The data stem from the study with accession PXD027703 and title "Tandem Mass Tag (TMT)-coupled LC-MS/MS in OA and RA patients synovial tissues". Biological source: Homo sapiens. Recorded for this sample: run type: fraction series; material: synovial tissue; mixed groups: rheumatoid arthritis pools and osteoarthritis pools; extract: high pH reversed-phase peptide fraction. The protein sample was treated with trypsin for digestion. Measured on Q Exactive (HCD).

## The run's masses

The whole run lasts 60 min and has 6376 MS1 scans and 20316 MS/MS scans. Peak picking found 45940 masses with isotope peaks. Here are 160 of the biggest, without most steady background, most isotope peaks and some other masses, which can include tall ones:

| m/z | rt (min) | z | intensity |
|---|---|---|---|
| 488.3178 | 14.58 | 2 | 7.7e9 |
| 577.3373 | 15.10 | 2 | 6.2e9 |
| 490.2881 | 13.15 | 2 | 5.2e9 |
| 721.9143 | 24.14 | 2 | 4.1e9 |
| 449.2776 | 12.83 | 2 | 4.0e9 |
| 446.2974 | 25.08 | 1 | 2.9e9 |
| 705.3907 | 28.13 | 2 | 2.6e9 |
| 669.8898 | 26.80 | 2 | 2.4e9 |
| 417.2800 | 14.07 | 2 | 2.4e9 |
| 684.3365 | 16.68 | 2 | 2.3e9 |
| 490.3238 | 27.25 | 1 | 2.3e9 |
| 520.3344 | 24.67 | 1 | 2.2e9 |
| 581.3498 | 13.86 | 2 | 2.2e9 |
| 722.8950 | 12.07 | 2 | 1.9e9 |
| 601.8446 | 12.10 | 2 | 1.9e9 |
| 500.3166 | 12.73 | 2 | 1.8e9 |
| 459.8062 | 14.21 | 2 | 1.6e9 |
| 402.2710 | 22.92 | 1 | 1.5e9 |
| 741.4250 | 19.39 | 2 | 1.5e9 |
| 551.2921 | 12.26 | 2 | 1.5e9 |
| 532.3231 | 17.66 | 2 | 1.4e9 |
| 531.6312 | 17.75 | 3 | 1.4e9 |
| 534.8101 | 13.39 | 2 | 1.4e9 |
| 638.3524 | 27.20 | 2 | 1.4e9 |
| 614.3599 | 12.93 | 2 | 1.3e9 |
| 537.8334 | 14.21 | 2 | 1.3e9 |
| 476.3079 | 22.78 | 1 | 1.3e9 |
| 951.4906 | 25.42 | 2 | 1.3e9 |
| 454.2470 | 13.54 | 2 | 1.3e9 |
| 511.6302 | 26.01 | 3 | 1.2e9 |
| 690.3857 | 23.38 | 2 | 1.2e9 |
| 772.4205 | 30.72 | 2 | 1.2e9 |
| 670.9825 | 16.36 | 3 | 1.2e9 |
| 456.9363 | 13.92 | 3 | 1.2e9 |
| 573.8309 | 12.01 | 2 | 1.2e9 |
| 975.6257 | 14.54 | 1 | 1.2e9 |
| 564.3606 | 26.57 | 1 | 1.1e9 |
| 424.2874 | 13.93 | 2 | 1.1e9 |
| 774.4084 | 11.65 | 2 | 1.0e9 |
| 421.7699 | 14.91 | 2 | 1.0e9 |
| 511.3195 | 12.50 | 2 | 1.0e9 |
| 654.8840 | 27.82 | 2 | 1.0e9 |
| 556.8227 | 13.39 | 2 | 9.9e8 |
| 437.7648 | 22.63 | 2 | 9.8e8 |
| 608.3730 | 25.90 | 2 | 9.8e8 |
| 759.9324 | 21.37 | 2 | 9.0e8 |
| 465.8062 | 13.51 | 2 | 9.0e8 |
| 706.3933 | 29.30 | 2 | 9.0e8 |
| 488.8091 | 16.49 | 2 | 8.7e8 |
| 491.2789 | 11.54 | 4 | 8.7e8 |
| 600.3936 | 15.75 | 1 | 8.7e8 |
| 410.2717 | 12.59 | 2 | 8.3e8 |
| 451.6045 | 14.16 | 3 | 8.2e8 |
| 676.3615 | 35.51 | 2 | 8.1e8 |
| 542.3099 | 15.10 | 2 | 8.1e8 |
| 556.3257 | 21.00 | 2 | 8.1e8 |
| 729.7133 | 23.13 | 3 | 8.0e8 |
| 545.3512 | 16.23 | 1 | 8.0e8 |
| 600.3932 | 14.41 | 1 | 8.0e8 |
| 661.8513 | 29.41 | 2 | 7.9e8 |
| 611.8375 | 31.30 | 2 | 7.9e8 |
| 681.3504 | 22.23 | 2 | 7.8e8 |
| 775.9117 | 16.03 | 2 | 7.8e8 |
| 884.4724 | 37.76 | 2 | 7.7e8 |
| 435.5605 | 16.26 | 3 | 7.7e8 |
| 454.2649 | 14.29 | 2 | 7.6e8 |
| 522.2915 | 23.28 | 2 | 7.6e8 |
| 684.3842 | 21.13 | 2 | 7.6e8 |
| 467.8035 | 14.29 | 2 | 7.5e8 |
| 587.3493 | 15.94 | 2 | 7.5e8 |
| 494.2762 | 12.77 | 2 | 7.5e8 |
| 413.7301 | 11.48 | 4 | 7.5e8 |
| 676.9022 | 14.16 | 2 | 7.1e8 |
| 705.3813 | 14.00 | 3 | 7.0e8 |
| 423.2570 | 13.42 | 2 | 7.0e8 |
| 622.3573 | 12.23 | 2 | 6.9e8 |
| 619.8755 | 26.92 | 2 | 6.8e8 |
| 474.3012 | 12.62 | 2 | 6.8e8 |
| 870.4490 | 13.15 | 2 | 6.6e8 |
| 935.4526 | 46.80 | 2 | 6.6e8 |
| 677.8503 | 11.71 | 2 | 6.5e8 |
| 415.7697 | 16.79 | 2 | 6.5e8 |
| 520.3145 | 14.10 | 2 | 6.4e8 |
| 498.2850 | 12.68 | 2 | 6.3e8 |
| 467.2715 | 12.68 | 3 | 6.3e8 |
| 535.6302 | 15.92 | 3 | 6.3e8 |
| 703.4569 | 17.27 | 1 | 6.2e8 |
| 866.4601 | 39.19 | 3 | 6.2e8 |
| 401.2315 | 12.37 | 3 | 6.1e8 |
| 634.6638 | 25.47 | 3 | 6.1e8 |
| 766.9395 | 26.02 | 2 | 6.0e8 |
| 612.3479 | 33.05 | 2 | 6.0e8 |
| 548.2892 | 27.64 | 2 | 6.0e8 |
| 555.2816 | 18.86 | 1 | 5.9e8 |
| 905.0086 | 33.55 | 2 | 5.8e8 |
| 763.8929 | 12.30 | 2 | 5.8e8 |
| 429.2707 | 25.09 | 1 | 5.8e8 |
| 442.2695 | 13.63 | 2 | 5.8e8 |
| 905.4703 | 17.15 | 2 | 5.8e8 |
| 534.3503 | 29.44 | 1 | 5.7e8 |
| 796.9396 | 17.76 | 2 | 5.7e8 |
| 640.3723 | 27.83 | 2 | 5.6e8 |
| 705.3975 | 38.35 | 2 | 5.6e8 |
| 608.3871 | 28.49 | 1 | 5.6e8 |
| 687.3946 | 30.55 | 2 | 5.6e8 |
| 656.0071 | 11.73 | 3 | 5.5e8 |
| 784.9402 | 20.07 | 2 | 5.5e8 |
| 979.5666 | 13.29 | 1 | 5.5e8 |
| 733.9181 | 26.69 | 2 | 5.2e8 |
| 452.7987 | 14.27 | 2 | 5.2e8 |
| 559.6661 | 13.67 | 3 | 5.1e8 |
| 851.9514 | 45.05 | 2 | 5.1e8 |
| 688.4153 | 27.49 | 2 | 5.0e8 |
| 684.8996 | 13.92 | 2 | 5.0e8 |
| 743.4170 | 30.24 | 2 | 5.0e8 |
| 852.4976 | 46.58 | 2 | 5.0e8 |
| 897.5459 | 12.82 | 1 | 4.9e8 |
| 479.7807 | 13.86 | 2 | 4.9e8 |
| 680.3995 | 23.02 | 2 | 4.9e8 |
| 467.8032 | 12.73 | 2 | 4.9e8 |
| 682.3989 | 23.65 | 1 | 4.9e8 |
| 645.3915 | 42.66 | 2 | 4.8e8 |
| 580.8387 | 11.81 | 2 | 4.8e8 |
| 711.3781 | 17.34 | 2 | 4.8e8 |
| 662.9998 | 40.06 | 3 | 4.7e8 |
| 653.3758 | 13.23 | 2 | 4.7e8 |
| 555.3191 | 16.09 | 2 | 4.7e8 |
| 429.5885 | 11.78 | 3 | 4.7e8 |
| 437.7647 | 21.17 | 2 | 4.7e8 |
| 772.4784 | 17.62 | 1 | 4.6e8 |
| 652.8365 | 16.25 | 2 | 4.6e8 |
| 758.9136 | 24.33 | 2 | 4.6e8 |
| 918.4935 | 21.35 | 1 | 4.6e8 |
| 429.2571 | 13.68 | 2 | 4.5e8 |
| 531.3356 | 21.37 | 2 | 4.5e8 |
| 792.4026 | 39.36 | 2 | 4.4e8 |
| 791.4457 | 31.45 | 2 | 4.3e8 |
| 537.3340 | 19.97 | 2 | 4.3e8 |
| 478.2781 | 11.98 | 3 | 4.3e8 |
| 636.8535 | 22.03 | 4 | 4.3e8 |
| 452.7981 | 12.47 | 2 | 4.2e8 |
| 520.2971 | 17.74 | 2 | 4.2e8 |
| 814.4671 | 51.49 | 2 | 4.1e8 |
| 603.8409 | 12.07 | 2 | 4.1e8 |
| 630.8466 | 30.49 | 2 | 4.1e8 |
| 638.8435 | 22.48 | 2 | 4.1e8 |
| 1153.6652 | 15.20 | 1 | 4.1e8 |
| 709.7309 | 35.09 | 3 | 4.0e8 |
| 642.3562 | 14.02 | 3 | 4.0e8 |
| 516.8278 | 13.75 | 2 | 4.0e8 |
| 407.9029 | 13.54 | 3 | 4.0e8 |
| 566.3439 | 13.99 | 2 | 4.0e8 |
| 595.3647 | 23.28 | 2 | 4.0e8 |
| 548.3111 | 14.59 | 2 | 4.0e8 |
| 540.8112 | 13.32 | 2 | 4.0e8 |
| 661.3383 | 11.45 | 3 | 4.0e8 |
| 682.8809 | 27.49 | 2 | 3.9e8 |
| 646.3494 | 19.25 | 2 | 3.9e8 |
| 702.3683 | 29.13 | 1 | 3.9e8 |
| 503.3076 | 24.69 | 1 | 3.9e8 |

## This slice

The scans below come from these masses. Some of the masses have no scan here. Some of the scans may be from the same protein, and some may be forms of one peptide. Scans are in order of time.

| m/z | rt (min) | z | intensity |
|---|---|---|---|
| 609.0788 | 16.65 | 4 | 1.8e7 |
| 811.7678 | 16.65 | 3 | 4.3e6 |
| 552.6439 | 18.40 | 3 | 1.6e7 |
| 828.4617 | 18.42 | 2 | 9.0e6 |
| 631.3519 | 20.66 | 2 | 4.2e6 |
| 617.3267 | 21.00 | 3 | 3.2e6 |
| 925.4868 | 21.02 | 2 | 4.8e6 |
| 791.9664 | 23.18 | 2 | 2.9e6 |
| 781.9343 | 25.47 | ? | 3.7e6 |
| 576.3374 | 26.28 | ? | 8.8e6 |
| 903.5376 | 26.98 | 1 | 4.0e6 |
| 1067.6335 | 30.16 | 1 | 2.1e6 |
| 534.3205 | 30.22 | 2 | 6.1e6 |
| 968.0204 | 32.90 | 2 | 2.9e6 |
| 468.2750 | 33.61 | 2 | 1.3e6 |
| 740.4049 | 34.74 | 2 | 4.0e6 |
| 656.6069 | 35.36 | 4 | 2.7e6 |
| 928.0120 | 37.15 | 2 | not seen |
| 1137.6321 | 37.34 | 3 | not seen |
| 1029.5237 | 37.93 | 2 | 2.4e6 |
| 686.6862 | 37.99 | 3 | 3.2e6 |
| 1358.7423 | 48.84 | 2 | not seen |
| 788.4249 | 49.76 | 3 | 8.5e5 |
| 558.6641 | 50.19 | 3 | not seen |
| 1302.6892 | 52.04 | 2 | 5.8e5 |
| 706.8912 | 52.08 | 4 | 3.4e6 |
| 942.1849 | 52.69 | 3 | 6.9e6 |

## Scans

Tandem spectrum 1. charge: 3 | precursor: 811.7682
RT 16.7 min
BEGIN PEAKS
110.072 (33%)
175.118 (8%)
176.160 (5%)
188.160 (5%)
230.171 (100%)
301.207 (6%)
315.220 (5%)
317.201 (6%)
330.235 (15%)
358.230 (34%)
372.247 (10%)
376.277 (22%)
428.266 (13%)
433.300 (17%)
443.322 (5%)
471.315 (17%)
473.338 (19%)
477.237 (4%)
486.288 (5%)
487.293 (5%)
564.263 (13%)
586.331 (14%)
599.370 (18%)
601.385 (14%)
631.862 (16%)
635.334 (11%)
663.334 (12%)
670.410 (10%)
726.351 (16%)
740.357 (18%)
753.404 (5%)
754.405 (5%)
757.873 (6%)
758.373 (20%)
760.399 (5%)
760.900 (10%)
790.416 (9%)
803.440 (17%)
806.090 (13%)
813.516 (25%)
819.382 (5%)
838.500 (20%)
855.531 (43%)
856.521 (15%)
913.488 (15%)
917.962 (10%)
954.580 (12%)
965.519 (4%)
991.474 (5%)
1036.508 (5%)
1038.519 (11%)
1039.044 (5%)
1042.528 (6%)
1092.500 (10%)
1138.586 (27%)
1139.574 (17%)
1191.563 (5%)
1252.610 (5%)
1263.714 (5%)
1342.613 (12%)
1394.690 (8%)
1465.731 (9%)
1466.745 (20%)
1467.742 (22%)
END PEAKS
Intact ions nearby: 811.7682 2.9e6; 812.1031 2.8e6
Peak assignments: immonium H 110.072; tag ion 230.171; y3++ 315.220; a1 330.235; b1 358.230; y1 376.277; y5++ 428.266; a2 443.322; b2 471.315; y2 473.338; b3 599.370; y10++ 631.862; b4 670.410; b12++ 740.357; y12++ 760.900; parent-NH3+++ 806.090; y5-NH3 838.500; y5 855.531; b6 913.488; y15++ 917.962; y6 954.580; y17++ 1038.519; b7 1042.528
Putative IDs:
- [TMT6plex]-QLQAQDEEGGGHVPERPK[TMT6plex], probability 99%
Protein: Lymphocyte-specific protein 1 (LSP1, P33241)

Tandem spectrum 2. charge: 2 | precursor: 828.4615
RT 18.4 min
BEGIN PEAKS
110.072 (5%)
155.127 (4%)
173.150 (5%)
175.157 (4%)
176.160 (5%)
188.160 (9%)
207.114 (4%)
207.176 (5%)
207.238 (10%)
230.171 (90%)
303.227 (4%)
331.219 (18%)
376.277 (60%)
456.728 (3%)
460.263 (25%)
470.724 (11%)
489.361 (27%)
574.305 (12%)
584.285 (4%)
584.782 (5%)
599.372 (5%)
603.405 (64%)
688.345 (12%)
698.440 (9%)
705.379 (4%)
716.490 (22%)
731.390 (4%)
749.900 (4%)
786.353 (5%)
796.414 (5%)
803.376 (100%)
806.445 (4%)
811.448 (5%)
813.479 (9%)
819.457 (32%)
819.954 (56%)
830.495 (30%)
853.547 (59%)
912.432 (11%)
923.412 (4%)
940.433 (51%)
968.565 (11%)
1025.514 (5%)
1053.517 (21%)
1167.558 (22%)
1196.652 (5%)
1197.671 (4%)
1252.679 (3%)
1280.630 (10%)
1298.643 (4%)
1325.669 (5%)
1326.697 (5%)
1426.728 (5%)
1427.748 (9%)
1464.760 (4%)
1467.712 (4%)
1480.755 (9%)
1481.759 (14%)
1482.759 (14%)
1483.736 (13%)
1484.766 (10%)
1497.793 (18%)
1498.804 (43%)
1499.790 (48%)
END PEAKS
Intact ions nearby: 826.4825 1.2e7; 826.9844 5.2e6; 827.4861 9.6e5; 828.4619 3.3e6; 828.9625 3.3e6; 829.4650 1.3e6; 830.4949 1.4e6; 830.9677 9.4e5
Peak assignments: immonium H 110.072; tag ion 230.171; a1 303.227; b1 331.219; y1 376.277; b2 460.263; b6++ 470.724; y2 489.361; b3 574.305; b8++ 584.285; b8++ isotope 584.782; y3 603.405; b4 688.345; y4 716.490; b5-NH3 786.353; b5 803.376; parent-H2O++ 819.457; parent-NH3++ 819.954; y5 853.547; b6-NH3 923.412; b6 940.433; y6 968.565; b7 1053.517; b8 1167.558; y8 1196.652
Putative IDs:
- [TMT6plex]-TENNDHINLK[TMT6plex], probability 99%
Protein: Small ubiquitin-related modifier 2 (SUMO2, P61956)

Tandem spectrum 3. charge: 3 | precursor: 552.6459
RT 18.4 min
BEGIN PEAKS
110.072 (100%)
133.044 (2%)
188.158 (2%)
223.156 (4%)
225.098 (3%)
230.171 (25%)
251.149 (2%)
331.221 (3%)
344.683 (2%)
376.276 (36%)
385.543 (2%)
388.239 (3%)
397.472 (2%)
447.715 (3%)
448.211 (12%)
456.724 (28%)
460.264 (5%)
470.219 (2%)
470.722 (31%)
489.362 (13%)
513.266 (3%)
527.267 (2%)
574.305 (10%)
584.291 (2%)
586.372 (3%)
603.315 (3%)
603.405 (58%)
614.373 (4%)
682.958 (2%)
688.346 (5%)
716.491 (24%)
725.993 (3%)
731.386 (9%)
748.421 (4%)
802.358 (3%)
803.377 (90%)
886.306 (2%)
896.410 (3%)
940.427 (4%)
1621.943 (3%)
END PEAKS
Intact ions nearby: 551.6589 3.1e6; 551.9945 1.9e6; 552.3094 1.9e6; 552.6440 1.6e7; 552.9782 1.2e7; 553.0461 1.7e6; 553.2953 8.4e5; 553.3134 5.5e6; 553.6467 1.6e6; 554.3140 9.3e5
Same neutral mass as scan 2, in a different charge state and at about the same time. Recurring here: that scan's b5, b6, b6++, b8++, y1, y2, y3 and y4.
Peak assignments: immonium H 110.072; int(HI-CO) 223.156; tag ion 230.171; int(HI) 251.149; b1 331.221; y1 376.276; b2 460.264; b6++ 470.722; y2 489.362; b7++ 527.267; b3 574.305; b8++ 584.291; y3-NH3 586.372; y3 603.405; b4 688.346; y4 716.491; b5 803.377; b6 940.427
Putative IDs:
- [TMT6plex]-TENNDHINLK[TMT6plex], probability 99%
Protein: Small ubiquitin-related modifier 2 (SUMO2, P61956)

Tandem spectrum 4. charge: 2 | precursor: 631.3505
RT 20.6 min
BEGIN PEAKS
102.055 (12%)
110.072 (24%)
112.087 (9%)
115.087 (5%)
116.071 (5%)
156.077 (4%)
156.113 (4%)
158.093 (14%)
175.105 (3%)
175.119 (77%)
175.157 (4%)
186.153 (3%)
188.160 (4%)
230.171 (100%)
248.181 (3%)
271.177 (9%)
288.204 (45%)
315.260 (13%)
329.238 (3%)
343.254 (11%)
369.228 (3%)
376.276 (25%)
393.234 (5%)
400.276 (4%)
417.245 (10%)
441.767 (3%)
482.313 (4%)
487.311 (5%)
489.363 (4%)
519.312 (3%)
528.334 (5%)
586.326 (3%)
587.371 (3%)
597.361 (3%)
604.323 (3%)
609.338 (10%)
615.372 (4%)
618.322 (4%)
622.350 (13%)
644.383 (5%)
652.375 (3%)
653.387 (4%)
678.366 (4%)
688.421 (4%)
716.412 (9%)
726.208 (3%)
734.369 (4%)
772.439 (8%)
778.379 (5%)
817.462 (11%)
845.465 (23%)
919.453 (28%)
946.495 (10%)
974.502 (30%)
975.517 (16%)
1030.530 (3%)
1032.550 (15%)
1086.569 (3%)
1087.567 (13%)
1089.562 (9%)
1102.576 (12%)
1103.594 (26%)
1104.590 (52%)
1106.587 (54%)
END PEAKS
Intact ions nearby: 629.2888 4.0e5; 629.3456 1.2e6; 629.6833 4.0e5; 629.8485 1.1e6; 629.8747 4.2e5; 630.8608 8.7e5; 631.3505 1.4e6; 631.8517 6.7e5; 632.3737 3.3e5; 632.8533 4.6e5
Peak assignments: immonium E 102.055; immonium R-NH3 112.087; y1-NH3 158.093; y1 175.119; tag ion 230.171; y2-NH3 271.177; y2 288.204; a1 315.260; b1 343.254; b2 400.276; y3 417.245; b3 528.334; a4 587.371; b4-H2O 597.361; b4 615.372; parent-H2O++ 622.350; a5 688.421; b5 716.412; y6 734.369; a6 817.462; b6 845.465; y8 919.453; b7 974.502
Putative IDs:
- [TMT6plex]-LGQSTEELR, probability 99%
Protein: Apolipoprotein E (APOE, P02649)

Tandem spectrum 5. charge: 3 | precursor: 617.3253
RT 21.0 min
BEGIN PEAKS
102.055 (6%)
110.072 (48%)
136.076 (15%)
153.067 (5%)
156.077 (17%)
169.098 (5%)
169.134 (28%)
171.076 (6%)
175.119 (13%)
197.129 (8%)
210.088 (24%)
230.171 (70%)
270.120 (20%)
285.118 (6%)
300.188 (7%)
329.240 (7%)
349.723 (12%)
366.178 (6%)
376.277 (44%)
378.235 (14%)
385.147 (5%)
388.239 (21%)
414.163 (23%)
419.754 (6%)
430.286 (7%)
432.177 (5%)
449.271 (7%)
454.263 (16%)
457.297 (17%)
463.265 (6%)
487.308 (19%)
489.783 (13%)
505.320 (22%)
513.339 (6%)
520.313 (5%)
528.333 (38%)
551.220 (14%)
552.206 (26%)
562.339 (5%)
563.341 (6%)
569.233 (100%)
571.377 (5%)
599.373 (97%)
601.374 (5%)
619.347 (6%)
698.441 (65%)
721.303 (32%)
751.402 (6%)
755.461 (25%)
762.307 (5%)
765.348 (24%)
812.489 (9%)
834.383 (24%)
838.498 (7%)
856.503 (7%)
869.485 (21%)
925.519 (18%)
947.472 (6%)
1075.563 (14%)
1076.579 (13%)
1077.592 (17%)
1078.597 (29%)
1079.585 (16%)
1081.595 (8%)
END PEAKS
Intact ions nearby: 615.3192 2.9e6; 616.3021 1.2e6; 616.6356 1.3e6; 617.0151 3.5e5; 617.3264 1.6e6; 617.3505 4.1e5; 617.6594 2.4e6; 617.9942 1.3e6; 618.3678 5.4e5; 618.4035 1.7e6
Peak assignments: immonium H 110.072; y1 156.077; int(AP) 169.098; int(PV-CO) 169.134; int(PV) 197.129; tag ion 230.171; y2 270.120; y5++ 285.118; b1 329.240; y3 385.147; int(PSDN) 414.163; b2 457.297; b3 528.333; y5-H2O 551.220; y5-NH3 552.206; y5 569.233; a4 571.377; b4 599.373; b5 698.441; b6 755.461; y7 765.348; b7-H2O 838.498; b7 856.503; b8-H2O 925.519
Putative IDs:
- [TMT6plex]-VQAAVGTSAAPVPSDNH, probability 99%
Protein: Apolipoprotein E (APOE, P02649)

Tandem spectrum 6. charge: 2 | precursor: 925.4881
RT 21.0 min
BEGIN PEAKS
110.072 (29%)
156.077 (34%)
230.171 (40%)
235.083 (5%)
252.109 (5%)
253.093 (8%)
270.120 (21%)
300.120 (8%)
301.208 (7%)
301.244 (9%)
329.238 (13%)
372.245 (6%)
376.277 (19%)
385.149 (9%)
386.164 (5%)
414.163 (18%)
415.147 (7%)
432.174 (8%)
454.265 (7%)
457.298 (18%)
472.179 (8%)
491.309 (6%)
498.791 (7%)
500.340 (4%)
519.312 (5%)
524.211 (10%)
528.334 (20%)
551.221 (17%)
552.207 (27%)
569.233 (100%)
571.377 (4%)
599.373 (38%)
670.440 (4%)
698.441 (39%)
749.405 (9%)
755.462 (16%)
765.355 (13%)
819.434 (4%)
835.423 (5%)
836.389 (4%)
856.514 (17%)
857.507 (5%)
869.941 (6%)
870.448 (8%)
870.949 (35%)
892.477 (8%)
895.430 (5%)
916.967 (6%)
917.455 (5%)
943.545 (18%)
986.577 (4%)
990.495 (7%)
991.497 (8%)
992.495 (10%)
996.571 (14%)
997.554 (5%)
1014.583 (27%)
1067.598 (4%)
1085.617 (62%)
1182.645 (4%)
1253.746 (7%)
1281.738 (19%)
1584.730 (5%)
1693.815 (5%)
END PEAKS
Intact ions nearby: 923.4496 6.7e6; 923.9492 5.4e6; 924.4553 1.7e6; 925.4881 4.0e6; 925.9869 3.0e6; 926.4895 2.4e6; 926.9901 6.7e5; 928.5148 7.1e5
Same neutral mass as scan 5, in a different charge state and at about the same time. Shared peaks include that scan's b5, b6, b7, y1, y2, y3, y5 and y7.
Peak assignments: immonium H 110.072; y1 156.077; tag ion 230.171; y2-H2O 252.109; y2-NH3 253.093; y2 270.120; int(PSD) 300.120; a1 301.244; b1 329.238; y3 385.149; int(PSDN) 414.163; b2 457.298; y4 472.179; a3 500.340; b3 528.334; y5-H2O 551.221; y5-NH3 552.207; y5 569.233; a4 571.377; b4 599.373; b5 698.441; b6 755.462; y7 765.355; y8 836.389; b7 856.514; parent-NH3++ 916.967; b8 943.545; b9-H2O 996.571; b9-NH3 997.554; b9 1014.583; b10-H2O 1067.598; b10 1085.617; a12 1253.746; b12 1281.738
Putative IDs:
- [TMT6plex]-VQAAVGTSAAPVPSDNH, probability 99%
Protein: Apolipoprotein E (APOE, P02649)

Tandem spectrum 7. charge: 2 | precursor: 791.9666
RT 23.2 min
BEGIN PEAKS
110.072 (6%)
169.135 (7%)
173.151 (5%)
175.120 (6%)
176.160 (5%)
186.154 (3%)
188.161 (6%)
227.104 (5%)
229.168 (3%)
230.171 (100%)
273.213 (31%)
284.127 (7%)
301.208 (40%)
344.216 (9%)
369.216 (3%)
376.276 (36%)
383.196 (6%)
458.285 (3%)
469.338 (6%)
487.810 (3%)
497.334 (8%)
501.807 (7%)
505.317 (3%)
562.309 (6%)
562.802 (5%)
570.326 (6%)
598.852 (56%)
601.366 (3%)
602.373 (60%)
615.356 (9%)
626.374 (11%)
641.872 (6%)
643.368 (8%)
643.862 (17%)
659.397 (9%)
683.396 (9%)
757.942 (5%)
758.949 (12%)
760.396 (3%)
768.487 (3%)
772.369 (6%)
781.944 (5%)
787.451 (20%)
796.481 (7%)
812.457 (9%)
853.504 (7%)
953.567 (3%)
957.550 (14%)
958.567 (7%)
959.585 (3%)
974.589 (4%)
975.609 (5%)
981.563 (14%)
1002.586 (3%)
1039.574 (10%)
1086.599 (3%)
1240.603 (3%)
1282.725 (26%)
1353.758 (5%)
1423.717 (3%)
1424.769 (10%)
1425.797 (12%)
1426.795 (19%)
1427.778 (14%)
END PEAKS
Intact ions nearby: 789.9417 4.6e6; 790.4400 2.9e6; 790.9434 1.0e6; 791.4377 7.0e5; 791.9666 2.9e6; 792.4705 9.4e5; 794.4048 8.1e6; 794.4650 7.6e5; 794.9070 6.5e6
Peak assignments: int(PE) 227.104; tag ion 230.171; a1 273.213; b1 301.208; y1 376.276; int(PVEG) 383.196; a3 469.338; b3 497.334; y2 505.317; y3 602.373; b4 626.374; y10++ 641.872; b5 683.396; a6 768.487; y5 787.451; b6 796.481; b7 853.504; a8 953.567; y7 957.550; b8 981.563; y8 1086.599; y10 1282.725
Putative IDs:
- [TMT6plex]-APVEGIGQPEK[TMT6plex], probability 99%
Protein: SPRY domain-containing protein 4 (SPRYD4, Q8WW59)

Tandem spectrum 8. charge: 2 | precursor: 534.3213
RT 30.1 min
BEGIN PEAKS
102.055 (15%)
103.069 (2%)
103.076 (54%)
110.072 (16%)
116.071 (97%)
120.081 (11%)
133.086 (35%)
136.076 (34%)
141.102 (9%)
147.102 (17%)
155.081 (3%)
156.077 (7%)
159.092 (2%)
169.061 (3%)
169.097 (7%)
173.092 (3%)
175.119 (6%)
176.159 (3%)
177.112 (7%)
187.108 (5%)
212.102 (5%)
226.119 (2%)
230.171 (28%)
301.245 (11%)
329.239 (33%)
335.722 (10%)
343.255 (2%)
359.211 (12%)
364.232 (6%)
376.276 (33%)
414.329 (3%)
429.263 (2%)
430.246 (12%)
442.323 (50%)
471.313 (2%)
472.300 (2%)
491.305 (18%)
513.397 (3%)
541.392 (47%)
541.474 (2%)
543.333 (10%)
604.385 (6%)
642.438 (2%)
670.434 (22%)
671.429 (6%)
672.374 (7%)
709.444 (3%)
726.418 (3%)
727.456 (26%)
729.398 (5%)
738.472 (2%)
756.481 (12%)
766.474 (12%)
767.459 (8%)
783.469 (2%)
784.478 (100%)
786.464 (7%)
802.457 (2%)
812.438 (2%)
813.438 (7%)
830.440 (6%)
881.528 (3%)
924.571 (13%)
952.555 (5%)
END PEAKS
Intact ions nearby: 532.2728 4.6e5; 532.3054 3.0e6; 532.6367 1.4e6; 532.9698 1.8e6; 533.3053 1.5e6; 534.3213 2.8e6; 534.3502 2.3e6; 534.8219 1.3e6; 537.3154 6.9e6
Peak assignments: immonium E 102.055; y1 116.071; int(GP) 155.081; y2-H2O 169.097; y2 187.108; int(GGP) 212.102; int(GPA) 226.119; tag ion 230.171; a1 301.245; b1 329.239; a2 414.329; b2 442.323; a3 513.397; b3 541.392; a4 642.438; b4 670.434; b5-H2O 709.444; b5 727.456; a6 756.481; b6-H2O 766.474; b6 784.478; b7 881.528
Putative IDs:
- [TMT6plex]-VLVEGGPAP, probability 99%
Protein: Lymphocyte-specific protein 1 (LSP1, P33241)
Probable co-eluting peptide: [TMT6plex]-EAIEGTYIDK[TMT6plex] (3+), giving y1 376.276; y2 491.305; b3 543.333; y3 604.385; b4 672.374; b5 729.398

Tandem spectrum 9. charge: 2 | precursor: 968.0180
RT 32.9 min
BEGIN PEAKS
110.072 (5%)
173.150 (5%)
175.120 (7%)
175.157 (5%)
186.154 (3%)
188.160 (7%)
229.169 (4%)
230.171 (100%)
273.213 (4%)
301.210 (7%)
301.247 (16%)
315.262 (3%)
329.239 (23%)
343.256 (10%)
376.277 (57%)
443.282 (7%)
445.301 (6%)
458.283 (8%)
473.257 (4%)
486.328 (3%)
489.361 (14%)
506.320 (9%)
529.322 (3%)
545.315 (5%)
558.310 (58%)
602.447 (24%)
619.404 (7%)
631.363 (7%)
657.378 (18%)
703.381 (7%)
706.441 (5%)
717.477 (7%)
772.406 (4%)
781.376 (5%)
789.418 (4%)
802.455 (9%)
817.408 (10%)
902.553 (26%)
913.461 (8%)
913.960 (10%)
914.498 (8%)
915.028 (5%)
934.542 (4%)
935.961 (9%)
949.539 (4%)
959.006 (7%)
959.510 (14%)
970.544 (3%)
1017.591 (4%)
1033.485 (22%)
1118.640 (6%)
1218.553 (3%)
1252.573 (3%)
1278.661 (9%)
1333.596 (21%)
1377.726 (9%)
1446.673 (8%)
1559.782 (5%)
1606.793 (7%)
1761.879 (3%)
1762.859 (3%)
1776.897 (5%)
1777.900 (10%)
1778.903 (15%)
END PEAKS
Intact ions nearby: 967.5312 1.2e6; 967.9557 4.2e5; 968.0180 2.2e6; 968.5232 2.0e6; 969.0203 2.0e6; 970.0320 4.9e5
Peak assignments: tag ion 230.171; a1 301.247; b1 329.239; y1 376.277; b2 443.282; y2 489.361; b3 558.310; y3 602.447; b4 657.378; y4 717.477; a5 789.418; b5 817.408; y6 902.553; parent-H2O++ 959.006; parent-NH3++ 959.510; y7 1017.591; b7 1033.485; y8 1118.640; b9 1218.553; y9 1278.661; b10 1333.596; y10 1377.726; b11 1446.673; y12 1606.793
Putative IDs:
- [TMT6plex]-VNDVC[Carbamidomethyl]TN[Deamidated]GQDLIK[TMT6plex], probability 99%
Protein: Spectrin alpha chain, non-erythrocytic 1 (SPTAN1, Q13813)

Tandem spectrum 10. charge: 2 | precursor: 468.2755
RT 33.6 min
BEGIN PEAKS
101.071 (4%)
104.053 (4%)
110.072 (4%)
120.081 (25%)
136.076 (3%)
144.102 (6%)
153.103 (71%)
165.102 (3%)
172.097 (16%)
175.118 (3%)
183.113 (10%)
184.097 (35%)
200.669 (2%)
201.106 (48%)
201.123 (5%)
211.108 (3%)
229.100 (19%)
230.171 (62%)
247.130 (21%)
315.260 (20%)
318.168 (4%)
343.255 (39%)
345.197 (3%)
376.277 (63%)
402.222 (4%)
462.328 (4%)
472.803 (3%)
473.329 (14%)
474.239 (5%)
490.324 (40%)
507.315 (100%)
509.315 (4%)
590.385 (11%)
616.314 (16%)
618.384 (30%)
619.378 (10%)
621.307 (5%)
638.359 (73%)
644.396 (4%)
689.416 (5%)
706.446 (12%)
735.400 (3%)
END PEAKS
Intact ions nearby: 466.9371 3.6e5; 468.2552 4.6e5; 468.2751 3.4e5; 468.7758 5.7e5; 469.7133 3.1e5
Peak assignments: immonium F 120.081; tag ion 230.171; y2 247.130; a1 315.260; y3 318.168; b1 343.255; a2 462.328; b2 490.324; a4 590.385; b4 618.384; b5 689.416
Putative IDs:
- [TMT6plex]-LFGAAEV, probability 90%
Protein: Spectrin alpha chain, non-erythrocytic 1 (SPTAN1, Q13813)

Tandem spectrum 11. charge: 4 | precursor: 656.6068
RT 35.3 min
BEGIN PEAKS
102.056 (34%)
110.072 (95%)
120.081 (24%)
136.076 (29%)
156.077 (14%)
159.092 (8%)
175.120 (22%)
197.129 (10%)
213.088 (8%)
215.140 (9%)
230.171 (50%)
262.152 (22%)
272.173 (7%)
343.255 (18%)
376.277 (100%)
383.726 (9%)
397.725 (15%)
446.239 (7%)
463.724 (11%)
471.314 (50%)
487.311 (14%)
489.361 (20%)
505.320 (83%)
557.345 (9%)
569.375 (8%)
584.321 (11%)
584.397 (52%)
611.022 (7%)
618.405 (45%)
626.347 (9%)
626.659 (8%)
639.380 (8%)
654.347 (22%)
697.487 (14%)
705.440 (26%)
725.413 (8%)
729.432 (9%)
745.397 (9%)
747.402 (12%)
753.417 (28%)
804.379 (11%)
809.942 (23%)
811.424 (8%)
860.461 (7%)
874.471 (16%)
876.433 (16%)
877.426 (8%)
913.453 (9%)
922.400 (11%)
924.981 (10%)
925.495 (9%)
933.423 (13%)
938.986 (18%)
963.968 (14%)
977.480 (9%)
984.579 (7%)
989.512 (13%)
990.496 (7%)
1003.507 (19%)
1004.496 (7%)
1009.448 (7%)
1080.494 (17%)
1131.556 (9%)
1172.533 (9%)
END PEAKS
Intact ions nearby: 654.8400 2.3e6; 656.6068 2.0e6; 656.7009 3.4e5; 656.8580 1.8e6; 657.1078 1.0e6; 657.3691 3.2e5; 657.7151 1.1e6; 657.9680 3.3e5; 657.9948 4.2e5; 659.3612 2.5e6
Peak assignments: immonium E 102.056; immonium H 110.072; int(LT-H2O) 197.129; int(LT) 215.140; tag ion 230.171; b1 343.255; y1 376.277; b2 471.314; y2-H2O 487.311; y2 505.320; b3 584.397; y3 618.405; b9++ 639.380; b4 697.487; y4-H2O 729.432; b12++ 809.942; b13++ 874.471; y13++ 913.453; b14++ 938.986; y14++ 963.968; b15++ 1003.507
Putative IDs:
- [TMT6plex]-LQLLTGEHRPEDEEELEK[TMT6plex], probability 99%
Protein: Metaxin-1 (MTX1, Q13505)

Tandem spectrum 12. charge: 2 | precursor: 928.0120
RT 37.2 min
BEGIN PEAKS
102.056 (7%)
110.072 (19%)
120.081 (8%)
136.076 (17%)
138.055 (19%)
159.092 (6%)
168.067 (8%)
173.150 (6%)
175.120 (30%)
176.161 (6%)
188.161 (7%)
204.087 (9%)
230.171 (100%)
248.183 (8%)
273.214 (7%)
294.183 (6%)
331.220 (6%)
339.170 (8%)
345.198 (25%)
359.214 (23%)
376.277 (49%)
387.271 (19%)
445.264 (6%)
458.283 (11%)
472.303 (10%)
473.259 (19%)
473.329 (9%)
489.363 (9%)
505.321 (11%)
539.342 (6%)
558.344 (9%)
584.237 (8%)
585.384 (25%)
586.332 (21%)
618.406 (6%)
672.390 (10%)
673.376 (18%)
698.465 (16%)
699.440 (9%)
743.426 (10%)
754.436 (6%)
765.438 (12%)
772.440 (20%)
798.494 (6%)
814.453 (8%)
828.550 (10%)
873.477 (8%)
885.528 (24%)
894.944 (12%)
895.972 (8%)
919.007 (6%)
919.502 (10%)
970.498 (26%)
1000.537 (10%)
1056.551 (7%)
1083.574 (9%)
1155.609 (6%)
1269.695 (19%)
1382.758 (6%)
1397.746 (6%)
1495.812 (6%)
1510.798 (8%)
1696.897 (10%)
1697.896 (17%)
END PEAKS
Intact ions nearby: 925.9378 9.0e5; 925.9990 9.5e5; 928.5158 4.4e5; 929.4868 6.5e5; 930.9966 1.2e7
Peak assignments: immonium E 102.056; y1 175.120; tag ion 230.171; b1 345.198; y3 387.271; a2 445.264; b2 473.259; a3 558.344; b3 586.332; b4 673.376; b5-H2O 754.436; b5 772.440; b6 885.528; parent-H2O++ 919.007; parent-NH3++ 919.502; y8 970.498; y9 1083.574; y11 1269.695; y12 1382.758; y13 1510.798
Putative IDs:
- [TMT6plex]-DQISVLPNEQDLVR, probability 99%
Protein: C-Jun-amino-terminal kinase-interacting protein 4 (SPAG9, O60271)

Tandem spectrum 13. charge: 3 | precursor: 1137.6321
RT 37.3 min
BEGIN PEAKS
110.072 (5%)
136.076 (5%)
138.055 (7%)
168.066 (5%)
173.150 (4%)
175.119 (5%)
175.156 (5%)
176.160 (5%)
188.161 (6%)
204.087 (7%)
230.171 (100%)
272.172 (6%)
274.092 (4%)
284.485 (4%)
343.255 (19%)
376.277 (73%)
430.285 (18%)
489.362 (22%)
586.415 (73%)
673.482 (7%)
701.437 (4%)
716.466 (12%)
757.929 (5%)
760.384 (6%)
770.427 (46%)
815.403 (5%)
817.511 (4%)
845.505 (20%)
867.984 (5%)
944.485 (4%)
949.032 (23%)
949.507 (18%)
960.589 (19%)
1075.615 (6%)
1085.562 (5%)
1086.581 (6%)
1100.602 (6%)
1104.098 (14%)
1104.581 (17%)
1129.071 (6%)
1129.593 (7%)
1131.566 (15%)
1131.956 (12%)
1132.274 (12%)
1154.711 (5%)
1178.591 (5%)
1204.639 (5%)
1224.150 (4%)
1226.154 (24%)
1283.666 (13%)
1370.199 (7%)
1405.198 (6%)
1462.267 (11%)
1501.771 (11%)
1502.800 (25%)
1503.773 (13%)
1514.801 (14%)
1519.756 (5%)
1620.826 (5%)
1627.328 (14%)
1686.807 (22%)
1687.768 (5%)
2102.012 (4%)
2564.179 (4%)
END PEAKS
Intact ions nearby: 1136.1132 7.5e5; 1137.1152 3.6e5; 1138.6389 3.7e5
Peak assignments: immonium Y 136.076; tag ion 230.171; y1 376.277; y2 489.362; y4 673.482; b2 716.466; b10++ 757.929; a3 817.511; b3 845.505; b12++ 867.984; y13++ 949.032; y7 960.589; y8 1075.615; b14++ 1104.098; y17++ 1129.071; parent-NH3+++ 1131.956; b6 1154.711; y9 1204.639; b16++ 1226.154; y20++ 1283.666; b20++ 1405.198
Putative IDs:
- [TMT6plex]-EK[TMT6plex]EPIVGSTDYGK[TMT6plex]DEDSAEALLK[TMT6plex], probability 99%
Protein: Spectrin alpha chain, non-erythrocytic 1 (SPTAN1, Q13813)

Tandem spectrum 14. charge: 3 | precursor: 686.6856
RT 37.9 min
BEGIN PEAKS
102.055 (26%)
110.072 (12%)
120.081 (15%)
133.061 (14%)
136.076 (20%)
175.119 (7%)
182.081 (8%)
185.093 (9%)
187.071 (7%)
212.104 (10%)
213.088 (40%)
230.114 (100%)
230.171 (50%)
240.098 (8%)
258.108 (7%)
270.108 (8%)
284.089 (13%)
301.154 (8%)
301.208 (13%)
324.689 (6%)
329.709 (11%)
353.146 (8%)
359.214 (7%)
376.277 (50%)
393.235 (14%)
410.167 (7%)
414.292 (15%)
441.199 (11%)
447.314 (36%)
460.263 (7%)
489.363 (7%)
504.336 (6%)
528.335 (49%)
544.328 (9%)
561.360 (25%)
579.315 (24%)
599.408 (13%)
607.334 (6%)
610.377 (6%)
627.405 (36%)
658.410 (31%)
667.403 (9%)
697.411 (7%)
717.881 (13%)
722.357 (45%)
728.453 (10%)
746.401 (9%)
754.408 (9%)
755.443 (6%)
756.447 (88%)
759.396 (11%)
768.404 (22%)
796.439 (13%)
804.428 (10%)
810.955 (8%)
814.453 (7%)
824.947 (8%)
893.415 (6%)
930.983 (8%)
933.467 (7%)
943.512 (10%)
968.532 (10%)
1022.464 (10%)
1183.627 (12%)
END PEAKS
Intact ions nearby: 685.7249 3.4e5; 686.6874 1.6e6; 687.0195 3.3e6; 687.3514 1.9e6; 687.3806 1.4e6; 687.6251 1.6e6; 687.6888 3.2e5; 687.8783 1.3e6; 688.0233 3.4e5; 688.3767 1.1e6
Peak assignments: immonium E 102.055; y1 133.061; y2-H2O 212.104; y2-NH3 213.088; y2 230.114; tag ion 230.171; int(PDG) 270.108; y3 301.154; b1 301.208; b2 414.292; int(VEPD) 441.199; b3 528.335; a4 599.408; b4-NH3 610.377; b4 627.405; a5 728.453; b5 756.447; b7 968.532; b10 1183.627
Putative IDs:
- [TMT6plex]-ALNVEPDGTGLTC[Carbamidomethyl]SLAPN, probability 99%
Protein: Peroxiredoxin-5, mitochondrial (PRDX5, P30044)

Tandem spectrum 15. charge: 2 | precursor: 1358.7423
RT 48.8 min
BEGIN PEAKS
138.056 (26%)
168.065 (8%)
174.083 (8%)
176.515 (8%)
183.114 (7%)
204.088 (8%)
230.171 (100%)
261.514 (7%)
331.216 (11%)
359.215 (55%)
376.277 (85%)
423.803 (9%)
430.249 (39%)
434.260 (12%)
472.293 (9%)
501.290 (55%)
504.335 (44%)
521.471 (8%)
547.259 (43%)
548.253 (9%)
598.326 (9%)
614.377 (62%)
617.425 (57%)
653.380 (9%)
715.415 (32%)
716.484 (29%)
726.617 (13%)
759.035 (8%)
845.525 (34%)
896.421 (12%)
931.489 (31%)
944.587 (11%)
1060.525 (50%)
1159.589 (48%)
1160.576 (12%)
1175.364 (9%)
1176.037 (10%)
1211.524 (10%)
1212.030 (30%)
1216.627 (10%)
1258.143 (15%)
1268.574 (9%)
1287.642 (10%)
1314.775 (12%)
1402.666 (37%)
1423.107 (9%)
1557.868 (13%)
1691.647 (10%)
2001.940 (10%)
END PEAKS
Peak assignments: tag ion 230.171; a1 331.216; b1 359.215; y1 376.277; b2 430.249; b3 501.290; y2 504.335; b4 614.377; y3 617.425; b5 715.415; y4 716.484; y5 845.525; b7 931.489; y6 944.587; b8 1060.525; b9 1159.589; b10 1216.627; b11 1287.642; y9 1314.775; b12 1402.666; y12 1557.868
Putative IDs:
- [TMT6plex]-EAALTSEEVGADLEQVEVLQK[TMT6plex], probability 99%
Protein: Spectrin alpha chain, non-erythrocytic 1 (SPTAN1, Q13813)

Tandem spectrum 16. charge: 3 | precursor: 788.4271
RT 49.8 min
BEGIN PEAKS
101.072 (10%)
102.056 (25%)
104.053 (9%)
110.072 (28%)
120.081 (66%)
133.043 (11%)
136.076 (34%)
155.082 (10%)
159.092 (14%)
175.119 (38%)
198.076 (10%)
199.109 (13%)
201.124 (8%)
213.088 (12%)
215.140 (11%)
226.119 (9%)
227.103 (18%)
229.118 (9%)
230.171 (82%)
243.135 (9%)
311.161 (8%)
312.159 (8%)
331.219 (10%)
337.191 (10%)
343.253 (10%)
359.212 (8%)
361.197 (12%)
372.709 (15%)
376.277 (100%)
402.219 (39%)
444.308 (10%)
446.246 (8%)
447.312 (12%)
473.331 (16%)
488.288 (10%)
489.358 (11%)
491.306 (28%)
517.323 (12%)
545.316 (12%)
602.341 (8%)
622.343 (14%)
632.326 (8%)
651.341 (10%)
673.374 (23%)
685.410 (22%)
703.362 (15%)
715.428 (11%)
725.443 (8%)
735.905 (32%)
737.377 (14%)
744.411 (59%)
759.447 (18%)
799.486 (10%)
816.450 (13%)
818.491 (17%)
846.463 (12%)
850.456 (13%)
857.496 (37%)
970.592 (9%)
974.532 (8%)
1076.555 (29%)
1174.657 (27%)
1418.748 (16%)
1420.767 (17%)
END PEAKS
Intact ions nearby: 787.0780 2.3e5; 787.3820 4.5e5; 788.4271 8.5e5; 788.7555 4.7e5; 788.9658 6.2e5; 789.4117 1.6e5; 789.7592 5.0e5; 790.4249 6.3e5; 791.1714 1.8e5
Peak assignments: immonium Q 101.072; immonium E 102.056; immonium M 104.053; tag ion 230.171; y1 376.277; b2 446.246; y2 491.306; a3 517.323; b3 545.316; y3 622.343; b4 673.374; y4 737.377; b5 744.411; y5 850.456; b6 857.496; y7 1076.555
Putative IDs:
- [TMT6plex]-SEVQAIIESTPELDMDK[TMT6plex], probability 90%
Protein: C-Jun-amino-terminal kinase-interacting protein 4 (SPAG9, O60271)

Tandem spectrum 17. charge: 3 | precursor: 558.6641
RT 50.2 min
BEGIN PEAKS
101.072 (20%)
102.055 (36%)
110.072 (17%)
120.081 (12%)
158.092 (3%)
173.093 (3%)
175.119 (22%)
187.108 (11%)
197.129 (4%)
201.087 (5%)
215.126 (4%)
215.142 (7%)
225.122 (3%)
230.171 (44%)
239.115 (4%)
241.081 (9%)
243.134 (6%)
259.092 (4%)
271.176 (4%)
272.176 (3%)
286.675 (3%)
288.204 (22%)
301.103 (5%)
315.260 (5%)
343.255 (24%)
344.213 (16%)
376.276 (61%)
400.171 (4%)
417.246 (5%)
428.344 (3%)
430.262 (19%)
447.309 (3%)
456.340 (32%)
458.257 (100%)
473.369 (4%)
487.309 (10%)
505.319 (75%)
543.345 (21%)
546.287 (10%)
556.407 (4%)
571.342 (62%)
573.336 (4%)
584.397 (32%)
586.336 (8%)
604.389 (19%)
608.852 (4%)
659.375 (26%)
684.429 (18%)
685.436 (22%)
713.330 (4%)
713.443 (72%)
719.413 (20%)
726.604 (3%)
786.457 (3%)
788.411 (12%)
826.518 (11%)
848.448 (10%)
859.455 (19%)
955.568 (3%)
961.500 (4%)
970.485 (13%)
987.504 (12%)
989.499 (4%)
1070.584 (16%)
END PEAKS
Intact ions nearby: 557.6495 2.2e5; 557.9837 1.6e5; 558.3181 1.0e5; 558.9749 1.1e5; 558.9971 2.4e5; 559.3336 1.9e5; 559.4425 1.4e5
Peak assignments: immonium Q 101.072; immonium E 102.055; tag ion 230.171; a1 315.260; b1 343.255; y1 376.276; a2 428.344; b2 456.340; y2-H2O 487.309; y2 505.319; a3 556.407; b3 584.397; y3 604.389; b4 713.443; y4 719.413; b5 826.518; y5 848.448; b6 955.568; b7 1070.584
Putative IDs:
- [TMT6plex]-LIQELEDVEK[TMT6plex], probability 99%
Protein: Beclin-1 (BECN1, Q14457)

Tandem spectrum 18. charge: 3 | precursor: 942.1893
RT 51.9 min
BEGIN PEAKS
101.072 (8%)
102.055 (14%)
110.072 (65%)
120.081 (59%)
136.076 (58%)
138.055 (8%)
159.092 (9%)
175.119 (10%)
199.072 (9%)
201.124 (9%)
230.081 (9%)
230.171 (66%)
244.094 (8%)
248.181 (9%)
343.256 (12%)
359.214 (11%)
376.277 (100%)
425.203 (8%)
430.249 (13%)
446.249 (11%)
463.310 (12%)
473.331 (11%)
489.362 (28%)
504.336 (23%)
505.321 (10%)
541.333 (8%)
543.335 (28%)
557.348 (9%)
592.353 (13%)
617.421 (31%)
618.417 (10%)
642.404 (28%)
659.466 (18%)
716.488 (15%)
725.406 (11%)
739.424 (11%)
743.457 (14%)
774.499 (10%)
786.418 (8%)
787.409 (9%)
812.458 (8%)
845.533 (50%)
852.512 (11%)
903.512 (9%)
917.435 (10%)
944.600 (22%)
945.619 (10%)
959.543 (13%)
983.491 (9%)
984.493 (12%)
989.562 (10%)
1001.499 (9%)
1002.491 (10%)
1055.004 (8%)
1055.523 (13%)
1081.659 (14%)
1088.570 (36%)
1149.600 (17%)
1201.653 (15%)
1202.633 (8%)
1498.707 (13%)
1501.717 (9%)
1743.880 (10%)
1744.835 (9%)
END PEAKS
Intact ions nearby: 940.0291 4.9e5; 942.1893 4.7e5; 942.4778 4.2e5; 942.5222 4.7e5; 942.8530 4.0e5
Peak assignments: immonium Q 101.072; immonium E 102.055; immonium H 110.072; int(VT) 201.124; tag ion 230.171; int(QD) 244.094; b1 359.214; y1 376.277; b2 430.249; y2 504.336; y7++ 541.333; b3 543.335; y3 617.421; b4 642.404; y4 716.488; b5 743.457; y12++ 812.458; y5 845.533; y6 944.600; y7 1081.659; b8 1088.570; b9 1201.653; b14 1743.880
Putative IDs:
- [TMT6plex]-EAIVTSEELGQDLEHVEVLQK[TMT6plex], probability 99%
Protein: Spectrin alpha chain, non-erythrocytic 1 (SPTAN1, Q13813)

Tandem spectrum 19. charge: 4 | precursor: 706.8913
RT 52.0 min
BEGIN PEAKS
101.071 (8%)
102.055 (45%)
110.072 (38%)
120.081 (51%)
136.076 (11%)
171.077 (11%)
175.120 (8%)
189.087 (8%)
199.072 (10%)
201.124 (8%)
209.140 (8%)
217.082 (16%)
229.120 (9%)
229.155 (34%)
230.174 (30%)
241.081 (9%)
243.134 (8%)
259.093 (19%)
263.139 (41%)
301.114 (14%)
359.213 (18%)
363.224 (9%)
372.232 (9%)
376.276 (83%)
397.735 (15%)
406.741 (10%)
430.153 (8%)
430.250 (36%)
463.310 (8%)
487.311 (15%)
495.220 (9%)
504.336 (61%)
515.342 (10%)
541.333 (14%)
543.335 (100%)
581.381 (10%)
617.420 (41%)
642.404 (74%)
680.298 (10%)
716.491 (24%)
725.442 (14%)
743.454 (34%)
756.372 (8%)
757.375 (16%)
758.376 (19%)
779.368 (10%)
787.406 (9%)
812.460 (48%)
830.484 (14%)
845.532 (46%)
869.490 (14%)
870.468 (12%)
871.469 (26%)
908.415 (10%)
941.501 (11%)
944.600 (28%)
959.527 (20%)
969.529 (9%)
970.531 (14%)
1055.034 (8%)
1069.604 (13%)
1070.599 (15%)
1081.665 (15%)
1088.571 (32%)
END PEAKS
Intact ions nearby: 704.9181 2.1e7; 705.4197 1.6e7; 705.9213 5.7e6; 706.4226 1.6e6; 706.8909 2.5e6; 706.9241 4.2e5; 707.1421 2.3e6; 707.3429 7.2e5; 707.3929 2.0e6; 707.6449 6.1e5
The same neutral mass as scan 18, in a different charge state and at about the same time. The peaks in common include scan 18's y1, y2, y3, y4, y5, y6, y7 and y7++.
Peak assignments: immonium Q 101.071; immonium E 102.055; immonium H 110.072; int(TS-H2O) 171.077; int(TS) 189.087; int(SE-H2O) 199.072; int(VT) 201.124; int(SE) 217.082; int(DL) 229.120; int(EE-H2O) 241.081; int(EL) 243.134; int(EE) 259.093; int(GQD) 301.114; b1 359.213; y1 376.276; b2 430.250; y2-NH3 487.311; int(DLEH) 495.220; y2 504.336; a3 515.342; y7++ 541.333; b3 543.335; y3 617.420; b4 642.404; y4 716.491; b5-H2O 725.442; b5 743.454; b6 830.484; y5 845.532; y6 944.600; b7 959.527; b17++ 1055.034; y7 1081.665; b8 1088.571
Putative IDs:
- [TMT6plex]-EAIVTSEELGQDLEHVEVLQK[TMT6plex], probability 99%
Protein: Spectrin alpha chain, non-erythrocytic 1 (SPTAN1, Q13813)

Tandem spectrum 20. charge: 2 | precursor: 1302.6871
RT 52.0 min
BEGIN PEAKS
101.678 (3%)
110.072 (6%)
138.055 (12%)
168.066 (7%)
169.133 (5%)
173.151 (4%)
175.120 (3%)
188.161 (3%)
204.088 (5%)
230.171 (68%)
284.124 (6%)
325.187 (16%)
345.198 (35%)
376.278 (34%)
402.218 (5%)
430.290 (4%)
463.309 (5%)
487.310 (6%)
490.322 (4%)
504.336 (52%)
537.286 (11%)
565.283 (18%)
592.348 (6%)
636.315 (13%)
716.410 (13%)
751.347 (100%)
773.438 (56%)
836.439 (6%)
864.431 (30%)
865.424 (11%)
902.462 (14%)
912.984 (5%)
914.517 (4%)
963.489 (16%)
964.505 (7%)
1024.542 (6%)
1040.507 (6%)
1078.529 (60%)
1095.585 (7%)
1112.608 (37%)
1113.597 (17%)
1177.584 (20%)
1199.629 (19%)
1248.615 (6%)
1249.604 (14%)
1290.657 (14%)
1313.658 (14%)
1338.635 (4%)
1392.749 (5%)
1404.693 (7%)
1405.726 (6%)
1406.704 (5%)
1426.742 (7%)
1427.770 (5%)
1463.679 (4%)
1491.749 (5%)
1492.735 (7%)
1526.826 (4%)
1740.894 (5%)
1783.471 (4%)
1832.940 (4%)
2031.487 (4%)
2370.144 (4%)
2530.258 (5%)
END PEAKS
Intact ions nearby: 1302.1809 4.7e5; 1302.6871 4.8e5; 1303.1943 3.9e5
Peak assignments: tag ion 230.171; int(EGP) 284.124; b1 345.198; y1 376.278; b2 402.218; y2-NH3 487.310; y2 504.336; a3 537.286; b3 565.283; b4 636.315; y4 716.410; b5 751.347; y5 773.438; a6 836.439; b6 864.431; y6 902.462; b7 963.489; b8 1078.529; y8-NH3 1095.585; y8 1112.608; b9 1177.584; y9 1199.629; b10 1290.657; b11 1405.726; y11 1427.770; b12 1492.735; y12 1526.826; y14 1740.894
Putative IDs:
- [TMT6plex]-DGYADIVDVLN[Deamidated]SPLEGPDQK[TMT6plex], probability 98%
Protein: Acyl-coenzyme A thioesterase 1 (ACOT1, Q86TX2) (or a close relative)

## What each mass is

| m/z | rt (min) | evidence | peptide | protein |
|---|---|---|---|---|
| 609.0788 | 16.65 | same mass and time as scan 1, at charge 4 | [TMT6plex]-QLQAQDEEGGGHVPERPK[TMT6plex] | LSP1 |
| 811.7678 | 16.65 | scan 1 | [TMT6plex]-QLQAQDEEGGGHVPERPK[TMT6plex] | LSP1 |
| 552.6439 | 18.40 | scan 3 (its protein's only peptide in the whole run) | [TMT6plex]-TENNDHINLK[TMT6plex] | SUMO2 (rests on one peptide) |
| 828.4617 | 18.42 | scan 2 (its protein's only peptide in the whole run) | [TMT6plex]-TENNDHINLK[TMT6plex] | SUMO2 (rests on one peptide) |
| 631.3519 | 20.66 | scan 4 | [TMT6plex]-LGQSTEELR | APOE |
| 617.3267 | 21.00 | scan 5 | [TMT6plex]-VQAAVGTSAAPVPSDNH | APOE |
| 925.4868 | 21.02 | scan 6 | [TMT6plex]-VQAAVGTSAAPVPSDNH | APOE |
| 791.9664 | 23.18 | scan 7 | [TMT6plex]-APVEGIGQPEK[TMT6plex] | SPRYD4 |
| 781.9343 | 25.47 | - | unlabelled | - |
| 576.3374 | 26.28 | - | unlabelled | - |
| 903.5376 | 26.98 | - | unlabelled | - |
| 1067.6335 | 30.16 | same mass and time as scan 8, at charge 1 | [TMT6plex]-VLVEGGPAP | LSP1 |
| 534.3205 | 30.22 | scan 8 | [TMT6plex]-VLVEGGPAP | LSP1 |
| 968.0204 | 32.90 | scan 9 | [TMT6plex]-VNDVC[Carbamidomethyl]TN[Deamidated]GQDLIK[TMT6plex] | SPTAN1 |
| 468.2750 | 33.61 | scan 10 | [TMT6plex]-LFGAAEV | SPTAN1 |
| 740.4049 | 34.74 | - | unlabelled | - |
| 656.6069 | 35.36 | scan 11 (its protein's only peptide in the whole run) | [TMT6plex]-LQLLTGEHRPEDEEELEK[TMT6plex] | MTX1 (rests on one peptide) |
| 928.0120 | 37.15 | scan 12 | [TMT6plex]-DQISVLPNEQDLVR | SPAG9 |
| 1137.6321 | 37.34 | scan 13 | [TMT6plex]-EK[TMT6plex]EPIVGSTDYGK[TMT6plex]DEDSAEALLK[TMT6plex] | SPTAN1 |
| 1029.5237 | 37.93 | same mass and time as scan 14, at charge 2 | [TMT6plex]-ALNVEPDGTGLTC[Carbamidomethyl]SLAPN | PRDX5 |
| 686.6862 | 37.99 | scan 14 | [TMT6plex]-ALNVEPDGTGLTC[Carbamidomethyl]SLAPN | PRDX5 |
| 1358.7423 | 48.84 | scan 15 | [TMT6plex]-EAALTSEEVGADLEQVEVLQK[TMT6plex] | SPTAN1 |
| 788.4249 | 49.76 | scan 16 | [TMT6plex]-SEVQAIIESTPELDMDK[TMT6plex] | SPAG9 |
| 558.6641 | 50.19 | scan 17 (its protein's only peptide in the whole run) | [TMT6plex]-LIQELEDVEK[TMT6plex] | BECN1 (rests on one peptide) |
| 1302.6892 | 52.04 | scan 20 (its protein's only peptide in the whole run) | [TMT6plex]-DGYADIVDVLN[Deamidated]SPLEGPDQK[TMT6plex] | ACOT1 (or a close relative) (rests on one peptide) |
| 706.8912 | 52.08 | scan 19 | [TMT6plex]-EAIVTSEELGQDLEHVEVLQK[TMT6plex] | SPTAN1 |
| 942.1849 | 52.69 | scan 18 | [TMT6plex]-EAIVTSEELGQDLEHVEVLQK[TMT6plex] | SPTAN1 |

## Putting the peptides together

- Scans 1 and 8: 2 peptides of Lymphocyte-specific protein 1 (LSP1, P33241). These scans cover residues 43-60 and 331-339 of its 339 residues.
- Scans 4, 5 and 6: 2 peptides of Apolipoprotein E (APOE, P02649). These scans cover residues 144-152 and 301-317 of its 317 residues.
- Scans 9, 10, 13, 15, 18 and 19: 5 peptides of Spectrin alpha chain, non-erythrocytic 1 (SPTAN1, Q13813). These scans cover residues 169-189, 251-257, 908-930, 1111-1131 and 1926-1938 of its 2472 residues.
- Scans 12 and 16: 2 peptides of C-Jun-amino-terminal kinase-interacting protein 4 (SPAG9, O60271). These scans cover residues 339-355 and 946-959 of its 1321 residues.